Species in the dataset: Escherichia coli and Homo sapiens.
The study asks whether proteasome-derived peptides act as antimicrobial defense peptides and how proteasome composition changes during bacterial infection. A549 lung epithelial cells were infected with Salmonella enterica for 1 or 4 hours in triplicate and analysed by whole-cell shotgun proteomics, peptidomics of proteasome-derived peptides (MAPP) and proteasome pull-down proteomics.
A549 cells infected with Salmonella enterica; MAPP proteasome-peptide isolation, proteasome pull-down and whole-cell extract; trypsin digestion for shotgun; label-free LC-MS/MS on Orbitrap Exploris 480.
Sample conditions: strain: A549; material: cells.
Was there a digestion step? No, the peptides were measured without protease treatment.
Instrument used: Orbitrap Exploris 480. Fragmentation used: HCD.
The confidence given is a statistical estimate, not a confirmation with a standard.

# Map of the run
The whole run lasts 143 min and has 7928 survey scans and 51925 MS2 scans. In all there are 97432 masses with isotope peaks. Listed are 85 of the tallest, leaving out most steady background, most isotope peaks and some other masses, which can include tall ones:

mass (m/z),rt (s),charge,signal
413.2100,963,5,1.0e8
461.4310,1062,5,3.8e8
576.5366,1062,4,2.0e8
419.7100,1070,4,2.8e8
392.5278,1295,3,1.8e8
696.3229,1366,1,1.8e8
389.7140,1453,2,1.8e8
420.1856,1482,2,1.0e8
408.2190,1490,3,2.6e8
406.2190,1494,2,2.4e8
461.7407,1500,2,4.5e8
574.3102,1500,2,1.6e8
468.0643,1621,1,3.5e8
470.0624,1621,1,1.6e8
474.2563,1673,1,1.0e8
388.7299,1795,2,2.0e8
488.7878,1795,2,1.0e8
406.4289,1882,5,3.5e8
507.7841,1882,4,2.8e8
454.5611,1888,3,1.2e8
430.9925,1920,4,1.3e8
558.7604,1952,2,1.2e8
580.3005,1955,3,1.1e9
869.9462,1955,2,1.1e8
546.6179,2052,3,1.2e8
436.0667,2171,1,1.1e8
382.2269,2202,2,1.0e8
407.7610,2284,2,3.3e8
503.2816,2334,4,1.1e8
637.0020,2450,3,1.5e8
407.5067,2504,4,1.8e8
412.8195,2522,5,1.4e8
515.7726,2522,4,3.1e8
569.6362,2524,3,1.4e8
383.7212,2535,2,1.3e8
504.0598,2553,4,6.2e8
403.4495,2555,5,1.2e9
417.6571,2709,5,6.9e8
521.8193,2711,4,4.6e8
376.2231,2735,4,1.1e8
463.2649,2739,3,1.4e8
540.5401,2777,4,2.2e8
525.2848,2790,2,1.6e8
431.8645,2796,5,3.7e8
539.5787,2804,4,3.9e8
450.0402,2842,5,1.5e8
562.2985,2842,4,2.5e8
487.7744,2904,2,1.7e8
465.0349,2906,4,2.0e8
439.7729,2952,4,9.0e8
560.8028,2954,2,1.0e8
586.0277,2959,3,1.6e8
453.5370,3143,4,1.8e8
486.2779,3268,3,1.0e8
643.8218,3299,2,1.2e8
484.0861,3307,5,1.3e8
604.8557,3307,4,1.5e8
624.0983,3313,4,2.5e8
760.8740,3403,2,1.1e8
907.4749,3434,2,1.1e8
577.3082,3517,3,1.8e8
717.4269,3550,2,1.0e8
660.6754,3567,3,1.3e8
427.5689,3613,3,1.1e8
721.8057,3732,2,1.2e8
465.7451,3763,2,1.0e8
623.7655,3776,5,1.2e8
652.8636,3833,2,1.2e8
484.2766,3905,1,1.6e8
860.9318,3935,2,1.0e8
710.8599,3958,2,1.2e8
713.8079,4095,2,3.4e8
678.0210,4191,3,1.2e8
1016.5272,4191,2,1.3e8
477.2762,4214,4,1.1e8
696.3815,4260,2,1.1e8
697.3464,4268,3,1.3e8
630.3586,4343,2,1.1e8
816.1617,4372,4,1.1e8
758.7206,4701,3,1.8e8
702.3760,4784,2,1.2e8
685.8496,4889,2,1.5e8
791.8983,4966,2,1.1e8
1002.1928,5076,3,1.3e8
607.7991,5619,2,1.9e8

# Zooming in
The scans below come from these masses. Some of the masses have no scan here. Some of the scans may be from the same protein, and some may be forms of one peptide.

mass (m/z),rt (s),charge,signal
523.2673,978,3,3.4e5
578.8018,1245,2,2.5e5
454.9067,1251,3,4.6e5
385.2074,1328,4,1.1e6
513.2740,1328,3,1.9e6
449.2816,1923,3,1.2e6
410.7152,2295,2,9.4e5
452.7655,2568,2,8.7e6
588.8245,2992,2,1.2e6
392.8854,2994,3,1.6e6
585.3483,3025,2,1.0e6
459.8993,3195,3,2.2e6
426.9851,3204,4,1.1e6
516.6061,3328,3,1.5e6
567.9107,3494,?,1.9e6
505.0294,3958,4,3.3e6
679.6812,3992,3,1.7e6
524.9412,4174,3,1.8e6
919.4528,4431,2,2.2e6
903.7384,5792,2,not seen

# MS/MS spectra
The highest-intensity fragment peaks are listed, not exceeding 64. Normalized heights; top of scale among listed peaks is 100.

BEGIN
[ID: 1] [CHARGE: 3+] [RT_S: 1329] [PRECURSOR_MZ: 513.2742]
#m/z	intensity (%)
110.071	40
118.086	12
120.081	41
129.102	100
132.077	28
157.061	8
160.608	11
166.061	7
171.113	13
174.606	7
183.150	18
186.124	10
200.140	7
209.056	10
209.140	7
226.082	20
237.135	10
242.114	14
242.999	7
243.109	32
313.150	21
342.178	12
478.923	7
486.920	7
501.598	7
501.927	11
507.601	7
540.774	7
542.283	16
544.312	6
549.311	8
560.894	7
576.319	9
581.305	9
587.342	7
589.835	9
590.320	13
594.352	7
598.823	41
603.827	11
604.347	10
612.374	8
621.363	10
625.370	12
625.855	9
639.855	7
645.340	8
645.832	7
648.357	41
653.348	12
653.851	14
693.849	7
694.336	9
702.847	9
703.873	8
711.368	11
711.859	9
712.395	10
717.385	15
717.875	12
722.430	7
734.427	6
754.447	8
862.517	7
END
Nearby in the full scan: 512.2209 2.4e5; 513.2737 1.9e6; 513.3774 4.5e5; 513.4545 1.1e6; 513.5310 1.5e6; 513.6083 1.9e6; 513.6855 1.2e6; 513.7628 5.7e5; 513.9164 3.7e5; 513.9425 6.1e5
Annotation:
118.09,y1 +V
542.28,y9++
598.82,y10++ +I
648.36,y11++ +V
712.40,y12++ +Q
243.11,b2 +NQ
342.18,b3 +V
653.85,b11++
703.87,y12-NH3++
226.08,b2-NH3
645.34,b11-NH3++
507.60,parent-NH3+++
110.07,H immonium
Shortlist: {"NQVIHRDIKSDNV": "high, 99%"}

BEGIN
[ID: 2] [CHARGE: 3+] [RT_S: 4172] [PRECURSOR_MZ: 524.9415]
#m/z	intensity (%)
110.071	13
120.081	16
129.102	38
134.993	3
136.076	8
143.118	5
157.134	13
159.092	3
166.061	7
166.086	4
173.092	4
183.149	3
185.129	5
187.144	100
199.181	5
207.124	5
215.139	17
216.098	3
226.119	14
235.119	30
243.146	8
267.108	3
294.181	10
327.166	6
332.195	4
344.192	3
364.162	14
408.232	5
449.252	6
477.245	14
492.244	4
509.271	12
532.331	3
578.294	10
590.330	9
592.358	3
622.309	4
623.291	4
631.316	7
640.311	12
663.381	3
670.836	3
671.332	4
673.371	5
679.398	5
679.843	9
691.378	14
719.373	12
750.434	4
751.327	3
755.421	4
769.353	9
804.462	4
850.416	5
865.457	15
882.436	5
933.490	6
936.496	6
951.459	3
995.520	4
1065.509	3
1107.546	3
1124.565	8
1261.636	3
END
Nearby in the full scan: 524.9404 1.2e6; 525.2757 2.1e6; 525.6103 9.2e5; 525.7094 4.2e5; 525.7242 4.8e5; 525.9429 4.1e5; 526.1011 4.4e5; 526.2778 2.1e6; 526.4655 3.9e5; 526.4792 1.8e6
Annotation:
166.09,y1 +F
294.18,y2 +K
509.27,y4 +TN
640.31,y5 +M
769.35,y6 +E
882.44,y7 +L
995.52,y8 +I
1124.57,y9 +E
1261.64,y10 +H
631.32,y10++
679.84,y11++ +P
215.14,b2 +TL
449.25,b4 +PH
578.29,b5 +E
691.38,b6 +I
804.46,b7 +L
492.24,y4-NH3
623.29,y5-NH3
1107.55,y9-NH3
670.84,y11-H2O++
671.33,y11-NH3++
673.37,b6-H2O
187.14,a2
663.38,a6
207.12,internal-PH-CO
216.10,internal-TN
235.12,internal-PH
243.15,internal-NK
267.11,internal-HE
344.19,internal-TNK
364.16,internal-PHE
477.25,internal-LPHE
590.33,internal-PHEIL
719.37,internal-PHEILE
110.07,H immonium
120.08,F immonium
Shortlist: {"TLPHEILEMTNKF": "high, 99%"}

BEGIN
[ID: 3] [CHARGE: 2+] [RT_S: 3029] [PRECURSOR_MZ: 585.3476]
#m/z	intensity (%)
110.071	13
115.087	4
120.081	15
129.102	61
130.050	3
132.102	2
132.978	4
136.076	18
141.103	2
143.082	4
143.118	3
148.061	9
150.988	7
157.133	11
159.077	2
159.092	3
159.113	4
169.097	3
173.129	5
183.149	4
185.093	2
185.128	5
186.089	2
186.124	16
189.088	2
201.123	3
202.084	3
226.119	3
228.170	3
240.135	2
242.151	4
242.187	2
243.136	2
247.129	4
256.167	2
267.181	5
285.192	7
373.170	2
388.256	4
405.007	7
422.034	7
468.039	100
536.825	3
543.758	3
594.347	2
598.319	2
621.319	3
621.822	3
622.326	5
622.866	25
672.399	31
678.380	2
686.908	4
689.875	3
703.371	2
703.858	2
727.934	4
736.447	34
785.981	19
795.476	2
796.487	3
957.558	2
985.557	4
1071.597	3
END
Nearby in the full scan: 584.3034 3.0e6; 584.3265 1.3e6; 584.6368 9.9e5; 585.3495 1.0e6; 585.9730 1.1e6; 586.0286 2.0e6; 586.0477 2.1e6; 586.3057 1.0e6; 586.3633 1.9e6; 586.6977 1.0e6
Annotation:
132.10,y1 +I
388.26,y3 +KQ
185.13,b2 +AL
242.15,b3 +G
598.32,b6 +QEV
243.14,y2-NH3
157.13,a2
Shortlist: {"ALGQEVAIKQI": "fairly high, 90%"}

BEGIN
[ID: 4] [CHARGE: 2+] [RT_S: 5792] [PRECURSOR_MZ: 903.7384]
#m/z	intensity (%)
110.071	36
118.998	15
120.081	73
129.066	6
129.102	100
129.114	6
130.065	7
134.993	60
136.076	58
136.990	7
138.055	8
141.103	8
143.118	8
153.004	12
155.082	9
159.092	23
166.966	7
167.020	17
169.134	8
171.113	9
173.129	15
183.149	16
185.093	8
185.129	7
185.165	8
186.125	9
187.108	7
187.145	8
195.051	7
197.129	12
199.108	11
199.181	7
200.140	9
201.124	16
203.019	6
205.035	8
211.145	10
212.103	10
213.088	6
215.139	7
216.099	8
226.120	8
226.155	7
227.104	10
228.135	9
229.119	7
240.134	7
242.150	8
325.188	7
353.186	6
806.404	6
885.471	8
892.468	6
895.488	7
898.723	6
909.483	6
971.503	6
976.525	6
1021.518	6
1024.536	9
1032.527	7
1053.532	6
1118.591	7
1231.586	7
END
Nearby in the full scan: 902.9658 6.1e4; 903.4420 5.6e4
Annotation: none
Shortlist: no confident match

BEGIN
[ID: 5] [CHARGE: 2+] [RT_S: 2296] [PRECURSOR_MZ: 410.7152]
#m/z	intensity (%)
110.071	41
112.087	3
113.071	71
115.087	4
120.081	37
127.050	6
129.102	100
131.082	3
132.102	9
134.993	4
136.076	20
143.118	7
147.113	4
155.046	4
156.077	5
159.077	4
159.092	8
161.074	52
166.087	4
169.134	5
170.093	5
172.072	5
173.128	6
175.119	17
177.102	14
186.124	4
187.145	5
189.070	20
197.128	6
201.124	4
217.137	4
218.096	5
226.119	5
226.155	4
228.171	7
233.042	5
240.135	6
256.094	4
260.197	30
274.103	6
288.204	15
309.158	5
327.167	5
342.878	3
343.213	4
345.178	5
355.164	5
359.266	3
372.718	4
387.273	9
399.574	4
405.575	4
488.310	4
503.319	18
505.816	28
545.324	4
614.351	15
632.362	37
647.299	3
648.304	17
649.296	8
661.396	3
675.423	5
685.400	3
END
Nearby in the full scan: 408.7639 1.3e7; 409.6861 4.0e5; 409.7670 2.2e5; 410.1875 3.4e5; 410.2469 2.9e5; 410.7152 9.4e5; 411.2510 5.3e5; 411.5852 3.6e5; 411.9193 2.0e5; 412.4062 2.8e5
Annotation:
132.10,y1 +L
260.20,y2 +K
359.27,y3 +V
503.32,y5 +GS
632.36,y6 +E
189.07,b2 +GM
614.35,y6-H2O
161.07,a2
256.09,internal-EGS-H2O
274.10,internal-EGS
Shortlist: {"GMEGSVKL": "high, 99%"}

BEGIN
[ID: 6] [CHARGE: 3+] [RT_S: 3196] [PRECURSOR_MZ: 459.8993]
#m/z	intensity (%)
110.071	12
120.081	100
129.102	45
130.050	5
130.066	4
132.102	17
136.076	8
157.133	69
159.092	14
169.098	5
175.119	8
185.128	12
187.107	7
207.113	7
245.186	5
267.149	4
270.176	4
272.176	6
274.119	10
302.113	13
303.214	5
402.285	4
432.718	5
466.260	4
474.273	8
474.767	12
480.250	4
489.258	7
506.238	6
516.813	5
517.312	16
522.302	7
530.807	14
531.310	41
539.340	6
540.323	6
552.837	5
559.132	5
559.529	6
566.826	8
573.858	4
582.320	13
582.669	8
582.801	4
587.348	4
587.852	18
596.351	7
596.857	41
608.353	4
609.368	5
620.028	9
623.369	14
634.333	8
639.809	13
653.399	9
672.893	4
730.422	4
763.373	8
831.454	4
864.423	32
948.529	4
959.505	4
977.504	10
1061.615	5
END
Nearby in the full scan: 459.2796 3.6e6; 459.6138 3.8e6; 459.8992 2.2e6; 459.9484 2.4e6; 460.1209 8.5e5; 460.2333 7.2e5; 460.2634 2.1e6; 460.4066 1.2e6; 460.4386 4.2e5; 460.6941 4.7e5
Annotation:
506.24,y4
634.33,y5 +K
763.37,y6 +E
864.42,y7 +T
432.72,y7++
977.50,y8 +L
489.26,y8++
639.81,y10++ +DW
959.51,y8-H2O
480.25,y8-H2O++
187.11,a2
159.09,W immonium
Shortlist: {"VDWLTEKMREA": "high, 99%"}

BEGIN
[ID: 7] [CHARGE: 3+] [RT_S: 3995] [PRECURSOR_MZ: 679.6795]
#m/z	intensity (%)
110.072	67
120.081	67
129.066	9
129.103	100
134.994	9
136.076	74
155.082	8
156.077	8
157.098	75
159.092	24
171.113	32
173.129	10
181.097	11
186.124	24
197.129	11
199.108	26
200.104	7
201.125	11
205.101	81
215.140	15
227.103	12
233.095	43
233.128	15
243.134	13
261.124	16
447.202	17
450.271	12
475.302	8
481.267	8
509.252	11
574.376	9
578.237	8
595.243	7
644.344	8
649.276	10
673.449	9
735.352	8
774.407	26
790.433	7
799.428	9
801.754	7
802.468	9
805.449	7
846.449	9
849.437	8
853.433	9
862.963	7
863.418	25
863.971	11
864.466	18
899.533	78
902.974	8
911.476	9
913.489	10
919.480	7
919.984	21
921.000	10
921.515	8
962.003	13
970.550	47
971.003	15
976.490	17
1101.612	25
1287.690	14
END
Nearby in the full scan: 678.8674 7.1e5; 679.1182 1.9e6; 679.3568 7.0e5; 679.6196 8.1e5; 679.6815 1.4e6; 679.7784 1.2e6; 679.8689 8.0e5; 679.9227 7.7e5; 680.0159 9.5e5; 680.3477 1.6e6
Annotation:
475.30,y4
574.38,y5 +V
802.47,y7 +EV
899.53,y8 +P
450.27,y8++
1101.61,y10 +MA
1287.69,y11 +W
644.34,y11++
774.41,y13++ +PY
853.43,y15++ +GT
902.97,y16++ +V
233.10,b2 +TM
201.13,y2-NH3
205.10,a2
447.20,internal-PYW
136.08,Y immonium
159.09,W immonium
Shortlist: {"TMVGTPYWMAPEVVTRKA": "high, 99%"}

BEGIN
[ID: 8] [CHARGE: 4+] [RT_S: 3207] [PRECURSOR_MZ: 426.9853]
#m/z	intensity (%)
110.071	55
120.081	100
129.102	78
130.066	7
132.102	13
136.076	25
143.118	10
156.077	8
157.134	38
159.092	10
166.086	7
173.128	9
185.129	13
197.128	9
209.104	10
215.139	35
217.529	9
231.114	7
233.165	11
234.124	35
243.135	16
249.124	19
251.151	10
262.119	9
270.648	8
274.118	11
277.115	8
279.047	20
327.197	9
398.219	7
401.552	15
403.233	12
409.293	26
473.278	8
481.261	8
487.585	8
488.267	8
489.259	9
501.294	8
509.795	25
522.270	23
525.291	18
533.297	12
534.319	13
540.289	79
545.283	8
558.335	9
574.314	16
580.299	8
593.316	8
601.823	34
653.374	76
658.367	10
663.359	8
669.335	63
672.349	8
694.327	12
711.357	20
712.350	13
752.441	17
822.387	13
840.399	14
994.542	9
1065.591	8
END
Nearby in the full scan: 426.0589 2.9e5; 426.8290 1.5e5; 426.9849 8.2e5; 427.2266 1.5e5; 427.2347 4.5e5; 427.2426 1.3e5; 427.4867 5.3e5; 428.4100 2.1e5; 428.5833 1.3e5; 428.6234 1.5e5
Annotation:
132.10,y1 +I
403.23,y3 +RD
540.29,y4 +H
270.65,y4++
653.37,y5 +I
752.44,y6 +V
994.54,y8 +NQ
1065.59,y9 +A
533.30,y9++
601.82,y10++ +H
401.55,y10+++
658.37,y11++ +L
488.27,y12+++ +F
243.14,b2 +LE
489.26,y8-NH3++
593.32,y10-NH3++
574.31,b10-H2O++
215.14,a2
209.10,internal-HA
251.15,internal-LH
398.22,internal-FLH
110.07,H immonium
120.08,F immonium
Shortlist: {"LEFLHANQVIHRDI": "high, 99%"}

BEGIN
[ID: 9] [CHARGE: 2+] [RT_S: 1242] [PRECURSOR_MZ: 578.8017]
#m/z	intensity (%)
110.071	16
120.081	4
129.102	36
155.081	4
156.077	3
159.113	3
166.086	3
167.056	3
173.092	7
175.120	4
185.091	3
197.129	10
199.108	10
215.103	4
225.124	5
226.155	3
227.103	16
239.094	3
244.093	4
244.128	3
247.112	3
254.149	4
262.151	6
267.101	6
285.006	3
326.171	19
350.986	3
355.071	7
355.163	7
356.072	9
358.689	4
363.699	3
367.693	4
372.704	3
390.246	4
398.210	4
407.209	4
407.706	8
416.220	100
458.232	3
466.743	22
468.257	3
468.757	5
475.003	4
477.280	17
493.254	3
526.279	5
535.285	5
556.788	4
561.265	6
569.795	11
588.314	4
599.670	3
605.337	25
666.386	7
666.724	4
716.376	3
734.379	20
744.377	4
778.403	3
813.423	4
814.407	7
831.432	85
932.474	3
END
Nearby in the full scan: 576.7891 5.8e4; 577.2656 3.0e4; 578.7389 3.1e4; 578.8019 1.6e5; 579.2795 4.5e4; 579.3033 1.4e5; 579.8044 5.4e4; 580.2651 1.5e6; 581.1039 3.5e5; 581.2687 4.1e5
Annotation:
262.15,y2 +RS
390.25,y3 +K
477.28,y4 +S
605.34,y5 +Q
734.38,y6 +E
367.69,y6++
831.43,y7 +P
416.22,y7++
932.47,y8 +T
466.74,y8++
225.12,b2 +(-17.03)-QI
326.17,b3 +T
526.28,b9++
588.31,y5-NH3
716.38,y6-H2O
358.69,y6-H2O++
813.42,y7-H2O
814.41,y7-NH3
407.71,y7-NH3++
458.23,y8-NH3++
197.13,a2
569.80,parent-H2O++
199.11,internal-TP
227.10,internal-PE
355.16,internal-PEQ
Shortlist: {"(-17.03)-QITPEQSKRS": "high, 99%"}

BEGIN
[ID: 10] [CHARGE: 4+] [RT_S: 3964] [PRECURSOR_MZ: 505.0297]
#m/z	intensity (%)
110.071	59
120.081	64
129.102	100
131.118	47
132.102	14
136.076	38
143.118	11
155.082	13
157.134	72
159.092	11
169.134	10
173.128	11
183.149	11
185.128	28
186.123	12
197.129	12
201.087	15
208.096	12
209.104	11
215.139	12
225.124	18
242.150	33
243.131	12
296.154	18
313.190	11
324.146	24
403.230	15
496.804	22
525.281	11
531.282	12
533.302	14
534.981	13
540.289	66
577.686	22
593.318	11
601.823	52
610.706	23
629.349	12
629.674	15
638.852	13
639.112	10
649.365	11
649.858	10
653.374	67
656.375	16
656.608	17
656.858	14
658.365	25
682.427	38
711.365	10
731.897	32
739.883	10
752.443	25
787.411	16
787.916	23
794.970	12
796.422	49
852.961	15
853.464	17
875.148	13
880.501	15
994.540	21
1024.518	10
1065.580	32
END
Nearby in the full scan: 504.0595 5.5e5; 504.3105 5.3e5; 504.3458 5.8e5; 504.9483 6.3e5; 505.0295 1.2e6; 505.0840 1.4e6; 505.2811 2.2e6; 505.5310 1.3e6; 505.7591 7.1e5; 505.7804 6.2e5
Compared with scan 8, this peptide measures about 312.18 Da heavier. Shared peaks include that scan's y3, y4, y5, y6, y8, y9, y10++ and y11++.
Annotation:
132.10,y1 +I
403.23,y3 +RD
540.29,y4 +H
653.37,y5 +I
752.44,y6 +V
880.50,y7 +Q
994.54,y8 +N
1065.58,y9 +A
601.82,y10++ +H
658.37,y11++ +L
731.90,y12++ +F
796.42,y13++ +E
531.28,y13+++
852.96,y14++ +L
242.15,b2 +LQ
313.19,b3 +A
649.37,y11-H2O++
649.86,y11-NH3++
787.41,y13-H2O++
787.92,y13-NH3++
225.12,b2-NH3
157.13,internal-AL-CO
185.13,internal-AL
209.10,internal-HA
110.07,H immonium
120.08,F immonium
853.46,y14++ 13C
Shortlist: {"LQALEFLHANQVIHRDI": "high, 99%"}

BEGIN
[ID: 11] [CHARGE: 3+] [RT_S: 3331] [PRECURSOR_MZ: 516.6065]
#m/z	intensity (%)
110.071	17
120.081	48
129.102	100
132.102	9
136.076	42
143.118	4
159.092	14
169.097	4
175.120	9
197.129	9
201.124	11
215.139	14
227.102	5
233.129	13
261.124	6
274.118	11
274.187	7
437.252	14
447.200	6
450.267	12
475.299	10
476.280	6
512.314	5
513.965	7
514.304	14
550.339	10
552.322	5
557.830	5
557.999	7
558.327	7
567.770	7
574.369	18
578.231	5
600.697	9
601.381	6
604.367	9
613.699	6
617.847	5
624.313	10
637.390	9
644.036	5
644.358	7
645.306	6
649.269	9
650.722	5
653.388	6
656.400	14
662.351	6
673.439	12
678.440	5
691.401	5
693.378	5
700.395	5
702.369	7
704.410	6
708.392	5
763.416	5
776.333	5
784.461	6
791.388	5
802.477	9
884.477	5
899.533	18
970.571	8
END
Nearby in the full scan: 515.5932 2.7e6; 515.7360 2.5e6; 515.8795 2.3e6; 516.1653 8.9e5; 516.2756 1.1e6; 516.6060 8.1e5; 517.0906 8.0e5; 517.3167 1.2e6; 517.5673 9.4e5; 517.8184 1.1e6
Compared with scan 7, the neutral mass is about 489.22 Da lighter. Recurring here: that scan's y4, y5, y7, y8, y8++ and y11++.
Annotation:
475.30,y4
574.37,y5 +V
673.44,y6 +V
802.48,y7 +E
899.53,y8 +P
450.27,y8++
970.57,y9 +A
644.36,y11++ +WM
261.12,b2 +PY
447.20,b3 +W
649.27,b5 +MA
201.12,y2-NH3
656.40,y6-NH3
784.46,y7-H2O
233.13,a2
136.08,Y immonium
159.09,W immonium
Shortlist: {"PYWMAPEVVTRKA": "high, 99%"}

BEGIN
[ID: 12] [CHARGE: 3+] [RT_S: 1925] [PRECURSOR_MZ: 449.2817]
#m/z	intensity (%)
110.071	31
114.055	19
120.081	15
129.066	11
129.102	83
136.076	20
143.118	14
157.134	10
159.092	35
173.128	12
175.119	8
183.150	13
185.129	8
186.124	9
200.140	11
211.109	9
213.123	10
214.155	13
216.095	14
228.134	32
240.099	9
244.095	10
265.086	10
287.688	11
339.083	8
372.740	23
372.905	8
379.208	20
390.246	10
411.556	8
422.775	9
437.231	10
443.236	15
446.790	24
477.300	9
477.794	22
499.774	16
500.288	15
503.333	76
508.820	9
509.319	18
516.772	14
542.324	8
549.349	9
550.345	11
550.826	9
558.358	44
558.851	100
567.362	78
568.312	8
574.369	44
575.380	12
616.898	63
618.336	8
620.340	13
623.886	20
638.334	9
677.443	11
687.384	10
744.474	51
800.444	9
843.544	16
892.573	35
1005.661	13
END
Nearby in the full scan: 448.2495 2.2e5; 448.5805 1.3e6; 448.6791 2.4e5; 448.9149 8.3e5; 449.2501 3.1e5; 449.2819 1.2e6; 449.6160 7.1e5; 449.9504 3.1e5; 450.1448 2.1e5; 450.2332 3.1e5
Annotation:
549.35,y4
677.44,y5 +K
892.57,y7 +SK
446.79,y7++
1005.66,y8 +I
503.33,y8++
567.36,y9++ +Q
616.90,y10++ +V
114.06,b1 +(+42.01)-A
213.12,b2 +V
477.30,b8++
558.36,y9-H2O++
558.85,y9-NH3++
390.25,b7-H2O++
185.13,a2
200.14,internal-VQ-CO
228.13,internal-VQ
120.08,F immonium
Shortlist: {"(+42.01)-AVQISKKRKFV": "high, 99%"}

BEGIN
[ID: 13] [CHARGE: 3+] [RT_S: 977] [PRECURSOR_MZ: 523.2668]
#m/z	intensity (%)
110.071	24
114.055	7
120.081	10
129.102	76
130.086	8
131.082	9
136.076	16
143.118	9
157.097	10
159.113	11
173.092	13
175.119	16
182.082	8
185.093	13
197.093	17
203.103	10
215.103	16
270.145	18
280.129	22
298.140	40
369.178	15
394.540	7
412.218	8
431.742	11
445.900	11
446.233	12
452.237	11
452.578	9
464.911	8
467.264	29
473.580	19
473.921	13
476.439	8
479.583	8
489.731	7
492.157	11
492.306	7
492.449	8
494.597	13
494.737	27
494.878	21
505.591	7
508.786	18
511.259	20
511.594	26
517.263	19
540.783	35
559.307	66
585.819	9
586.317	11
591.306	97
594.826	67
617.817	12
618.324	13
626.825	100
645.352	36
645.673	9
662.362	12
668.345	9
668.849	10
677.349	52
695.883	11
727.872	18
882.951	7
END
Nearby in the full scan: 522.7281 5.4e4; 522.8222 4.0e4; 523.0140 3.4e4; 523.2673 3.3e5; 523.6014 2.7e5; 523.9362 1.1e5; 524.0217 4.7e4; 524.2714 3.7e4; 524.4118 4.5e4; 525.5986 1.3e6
Annotation:
175.12,y1 +R
431.74,y8++
467.26,y9++ +A
540.78,y10++ +M(+15.99)
591.31,y11++ +T
626.83,y12++ +A
677.35,y13++ +T
727.87,y14++ +T
114.06,b1 +(+42.01)-A
215.10,b2 +T
508.79,y10-CH4SO++
559.31,y11-CH4SO++
594.83,y12-CH4SO++
617.82,y12-H2O++
645.35,y13-CH4SO++
668.35,y13-H2O++
197.09,b2-H2O
298.14,b3-H2O
369.18,b4-H2O
517.26,parent-H2O+++
173.09,internal-TA
185.09,internal-TT-H2O
203.10,internal-TT
618.32,y12-H2O++ 13C
668.85,y13-H2O++ 13C
Shortlist: {"(+42.01)-ATTATM(+15.99)ATSGSARKR": "high, 99%"}

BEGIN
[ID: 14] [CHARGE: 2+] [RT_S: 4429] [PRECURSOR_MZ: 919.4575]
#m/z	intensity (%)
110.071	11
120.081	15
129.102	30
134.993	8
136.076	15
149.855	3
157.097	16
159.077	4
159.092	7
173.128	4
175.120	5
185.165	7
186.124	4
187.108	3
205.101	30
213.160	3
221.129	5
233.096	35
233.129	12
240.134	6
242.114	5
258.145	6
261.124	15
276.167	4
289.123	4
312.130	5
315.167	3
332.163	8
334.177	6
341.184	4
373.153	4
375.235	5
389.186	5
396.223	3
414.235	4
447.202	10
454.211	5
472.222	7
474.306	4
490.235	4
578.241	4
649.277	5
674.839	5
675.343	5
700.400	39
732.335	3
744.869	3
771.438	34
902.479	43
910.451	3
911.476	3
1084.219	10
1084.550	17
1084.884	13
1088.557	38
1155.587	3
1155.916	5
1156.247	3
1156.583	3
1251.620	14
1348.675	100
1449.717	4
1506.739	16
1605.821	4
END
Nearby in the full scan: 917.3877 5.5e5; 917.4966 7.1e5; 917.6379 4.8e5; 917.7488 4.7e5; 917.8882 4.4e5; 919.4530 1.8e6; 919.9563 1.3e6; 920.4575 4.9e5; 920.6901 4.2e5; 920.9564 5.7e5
Against scan 7, the neutral mass is about 199.12 Da lighter. Recurring here: scan 7's b2. Shifted by that mass, divided by the ion's charge: that scan's y8 to 700.40 (y6 here), y10 to 902.48 (y8 here), y11 to 1088.56 (y9 here), y13++ to 674.84 (y11++ here).
Annotation:
175.12,y1 +R
276.17,y2 +T
375.24,y3 +V
474.31,y4 +V
700.40,y6 +PE
771.44,y7 +A
902.48,y8 +M
1088.56,y9 +W
1251.62,y10 +Y
1348.68,y11 +P
674.84,y11++
1449.72,y12 +T
1506.74,y13 +G
1605.82,y14 +V
233.10,b2 +TM
332.16,b3 +V
389.19,b4 +G
490.24,b5 +T
744.87,y13-H2O++
472.22,b5-H2O
732.34,b7-H2O
205.10,a2
910.45,parent-H2O++
129.10,internal-VG-CO
157.10,internal-VG
159.08,internal-GT
233.13,internal-PY-CO
240.13,internal-VGT-H2O
258.15,internal-VGT
261.12,internal-PY
447.20,internal-PYW
578.24,internal-PYWM
649.28,internal-PYWMA
136.08,Y immonium
159.09,W immonium
675.34,y11++ 13C
Shortlist: {"TMVGTPYWMAPEVVTR": "fairly high, 90%"}

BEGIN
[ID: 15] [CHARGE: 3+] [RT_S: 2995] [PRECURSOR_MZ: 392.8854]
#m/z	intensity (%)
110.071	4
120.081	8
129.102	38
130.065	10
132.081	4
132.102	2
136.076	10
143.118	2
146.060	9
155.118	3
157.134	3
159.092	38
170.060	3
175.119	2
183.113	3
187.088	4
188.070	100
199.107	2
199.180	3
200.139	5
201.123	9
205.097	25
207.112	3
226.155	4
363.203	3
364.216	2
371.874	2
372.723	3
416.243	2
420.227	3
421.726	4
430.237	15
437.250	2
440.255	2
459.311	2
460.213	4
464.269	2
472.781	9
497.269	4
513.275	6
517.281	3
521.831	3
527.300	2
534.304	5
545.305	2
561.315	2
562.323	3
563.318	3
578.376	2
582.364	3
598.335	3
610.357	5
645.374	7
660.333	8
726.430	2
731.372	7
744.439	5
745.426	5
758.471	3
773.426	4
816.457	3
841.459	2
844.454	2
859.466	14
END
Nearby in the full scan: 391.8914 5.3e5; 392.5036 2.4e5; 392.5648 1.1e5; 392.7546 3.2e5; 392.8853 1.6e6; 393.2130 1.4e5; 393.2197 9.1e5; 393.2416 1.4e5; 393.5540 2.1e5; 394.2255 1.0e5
Annotation:
205.10,y1 +W
200.14,b2 +KA
363.20,b3 +Y
420.23,b4 +G
517.28,b5 +P
645.37,b6 +K
744.44,b7 +V
372.72,b7++
859.47,b8 +D
430.24,b8++
187.09,y1-H2O
183.11,b2-NH3
726.43,b7-H2O
841.46,b8-H2O
421.73,b8-NH3++
136.08,Y immonium
159.09,W immonium
Shortlist: {"KAYGPKVDIW": "high, 99%"}

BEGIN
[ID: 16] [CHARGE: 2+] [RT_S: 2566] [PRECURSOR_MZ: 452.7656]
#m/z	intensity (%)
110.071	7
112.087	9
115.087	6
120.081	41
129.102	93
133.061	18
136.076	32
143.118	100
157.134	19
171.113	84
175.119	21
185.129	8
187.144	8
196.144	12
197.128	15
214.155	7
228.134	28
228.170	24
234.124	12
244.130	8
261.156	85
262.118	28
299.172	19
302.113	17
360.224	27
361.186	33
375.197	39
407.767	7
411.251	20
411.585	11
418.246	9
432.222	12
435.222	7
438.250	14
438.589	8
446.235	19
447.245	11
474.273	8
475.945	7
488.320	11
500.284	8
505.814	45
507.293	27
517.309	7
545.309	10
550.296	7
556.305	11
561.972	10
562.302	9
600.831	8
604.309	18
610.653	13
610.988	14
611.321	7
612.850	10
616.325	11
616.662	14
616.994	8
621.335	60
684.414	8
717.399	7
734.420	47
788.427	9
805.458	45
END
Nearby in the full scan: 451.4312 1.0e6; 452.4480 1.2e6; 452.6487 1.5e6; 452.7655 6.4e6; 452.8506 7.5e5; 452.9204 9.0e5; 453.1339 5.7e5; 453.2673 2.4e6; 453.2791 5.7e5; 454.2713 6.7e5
Annotation:
133.06,y1 +N
261.16,y2 +K
360.22,y3 +V
507.29,y4 +F
621.34,y5 +N
734.42,y6 +I
805.46,y7 +A
171.11,b2 +VA
545.31,b5 +INF
244.13,y2-NH3
604.31,y5-NH3
717.40,y6-NH3
788.43,y7-NH3
143.12,a2
157.13,internal-AI-CO
185.13,internal-AI
228.13,internal-IN
228.17,internal-VK
234.12,internal-NF-CO
262.12,internal-NF
299.17,internal-AIN
361.19,internal-NFV
474.27,internal-INFV
120.08,F immonium
Shortlist: {"VAINFVKN": "high, 99%"}

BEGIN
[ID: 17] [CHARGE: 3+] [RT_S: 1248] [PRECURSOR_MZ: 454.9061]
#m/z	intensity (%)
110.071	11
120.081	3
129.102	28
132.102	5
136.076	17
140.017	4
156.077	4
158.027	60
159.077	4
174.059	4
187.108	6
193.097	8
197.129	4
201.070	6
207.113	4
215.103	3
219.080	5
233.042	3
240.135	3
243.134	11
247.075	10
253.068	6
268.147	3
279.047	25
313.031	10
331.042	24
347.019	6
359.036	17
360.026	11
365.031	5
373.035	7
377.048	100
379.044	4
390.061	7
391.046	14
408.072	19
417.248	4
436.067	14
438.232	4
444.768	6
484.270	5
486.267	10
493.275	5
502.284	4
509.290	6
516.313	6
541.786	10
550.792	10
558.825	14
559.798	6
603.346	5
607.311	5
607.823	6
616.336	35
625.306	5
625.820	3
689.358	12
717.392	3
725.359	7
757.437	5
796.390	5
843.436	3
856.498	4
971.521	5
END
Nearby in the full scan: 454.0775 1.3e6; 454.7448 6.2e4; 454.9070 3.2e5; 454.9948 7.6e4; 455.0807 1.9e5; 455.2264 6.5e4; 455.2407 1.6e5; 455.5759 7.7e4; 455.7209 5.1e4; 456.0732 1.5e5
Annotation:
132.10,y1 +L
444.77,y8++
509.29,y9++ +E
558.83,y10++ +V
616.34,y11++ +D
247.08,b2 +MD
243.13,y2-H2O
607.82,y11-NH3++
219.08,a2
Shortlist: {"MDVEKRGSAKEL": "fairly high, 90%"}

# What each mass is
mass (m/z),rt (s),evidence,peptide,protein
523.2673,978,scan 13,(+42.01)-ATTATM(+15.99)ATSGSARKR,EIF4A3
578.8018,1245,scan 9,(-17.03)-QITPEQSKRS,PAK2 (or a close relative)
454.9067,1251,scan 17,MDVEKRGSAKEL,PAK2 (or a close relative)
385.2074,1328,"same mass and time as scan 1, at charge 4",NQVIHRDIKSDNV,PAK2
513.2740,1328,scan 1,NQVIHRDIKSDNV,PAK2
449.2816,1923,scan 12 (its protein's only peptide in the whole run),(+42.01)-AVQISKKRKFV,RPS3 (rests on one peptide)
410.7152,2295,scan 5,GMEGSVKL,PAK2
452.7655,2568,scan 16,VAINFVKN,EIF4A3
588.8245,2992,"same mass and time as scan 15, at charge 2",KAYGPKVDIW,PAK2 (or a close relative)
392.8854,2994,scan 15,KAYGPKVDIW,PAK2 (or a close relative)
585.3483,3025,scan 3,ALGQEVAIKQI,PAK2
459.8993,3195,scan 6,VDWLTEKMREA,EIF4A3
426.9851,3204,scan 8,LEFLHANQVIHRDI,PAK2
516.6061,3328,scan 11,PYWMAPEVVTRKA,PAK2 (or a close relative)
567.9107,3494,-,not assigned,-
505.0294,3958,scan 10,LQALEFLHANQVIHRDI,PAK2
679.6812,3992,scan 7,TMVGTPYWMAPEVVTRKA,PAK2 (or a close relative)
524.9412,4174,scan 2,TLPHEILEMTNKF,EIF4A3
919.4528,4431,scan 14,TMVGTPYWMAPEVVTR,PAK2 (or a close relative)
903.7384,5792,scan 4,not assigned,-

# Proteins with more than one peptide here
- Scans 1, 3, 5, 7, 8, 9, 10, 11, 14, 15 and 17: 11 peptides of Serine/threonine-protein kinase PAK 2 (PAK2, Q13177). These scans cover residues 270-280, 353-374, 377-384, 392-427 and 483-494 of its 524 residues. 6 of the peptides could also come from a close relative.
- Scans 2, 6, 13 and 16: 4 peptides of Eukaryotic initiation factor 4A-III (EIF4A3, P38919). These scans cover residues 2-16, 220-232, 290-300 and 376-383 of its 411 residues.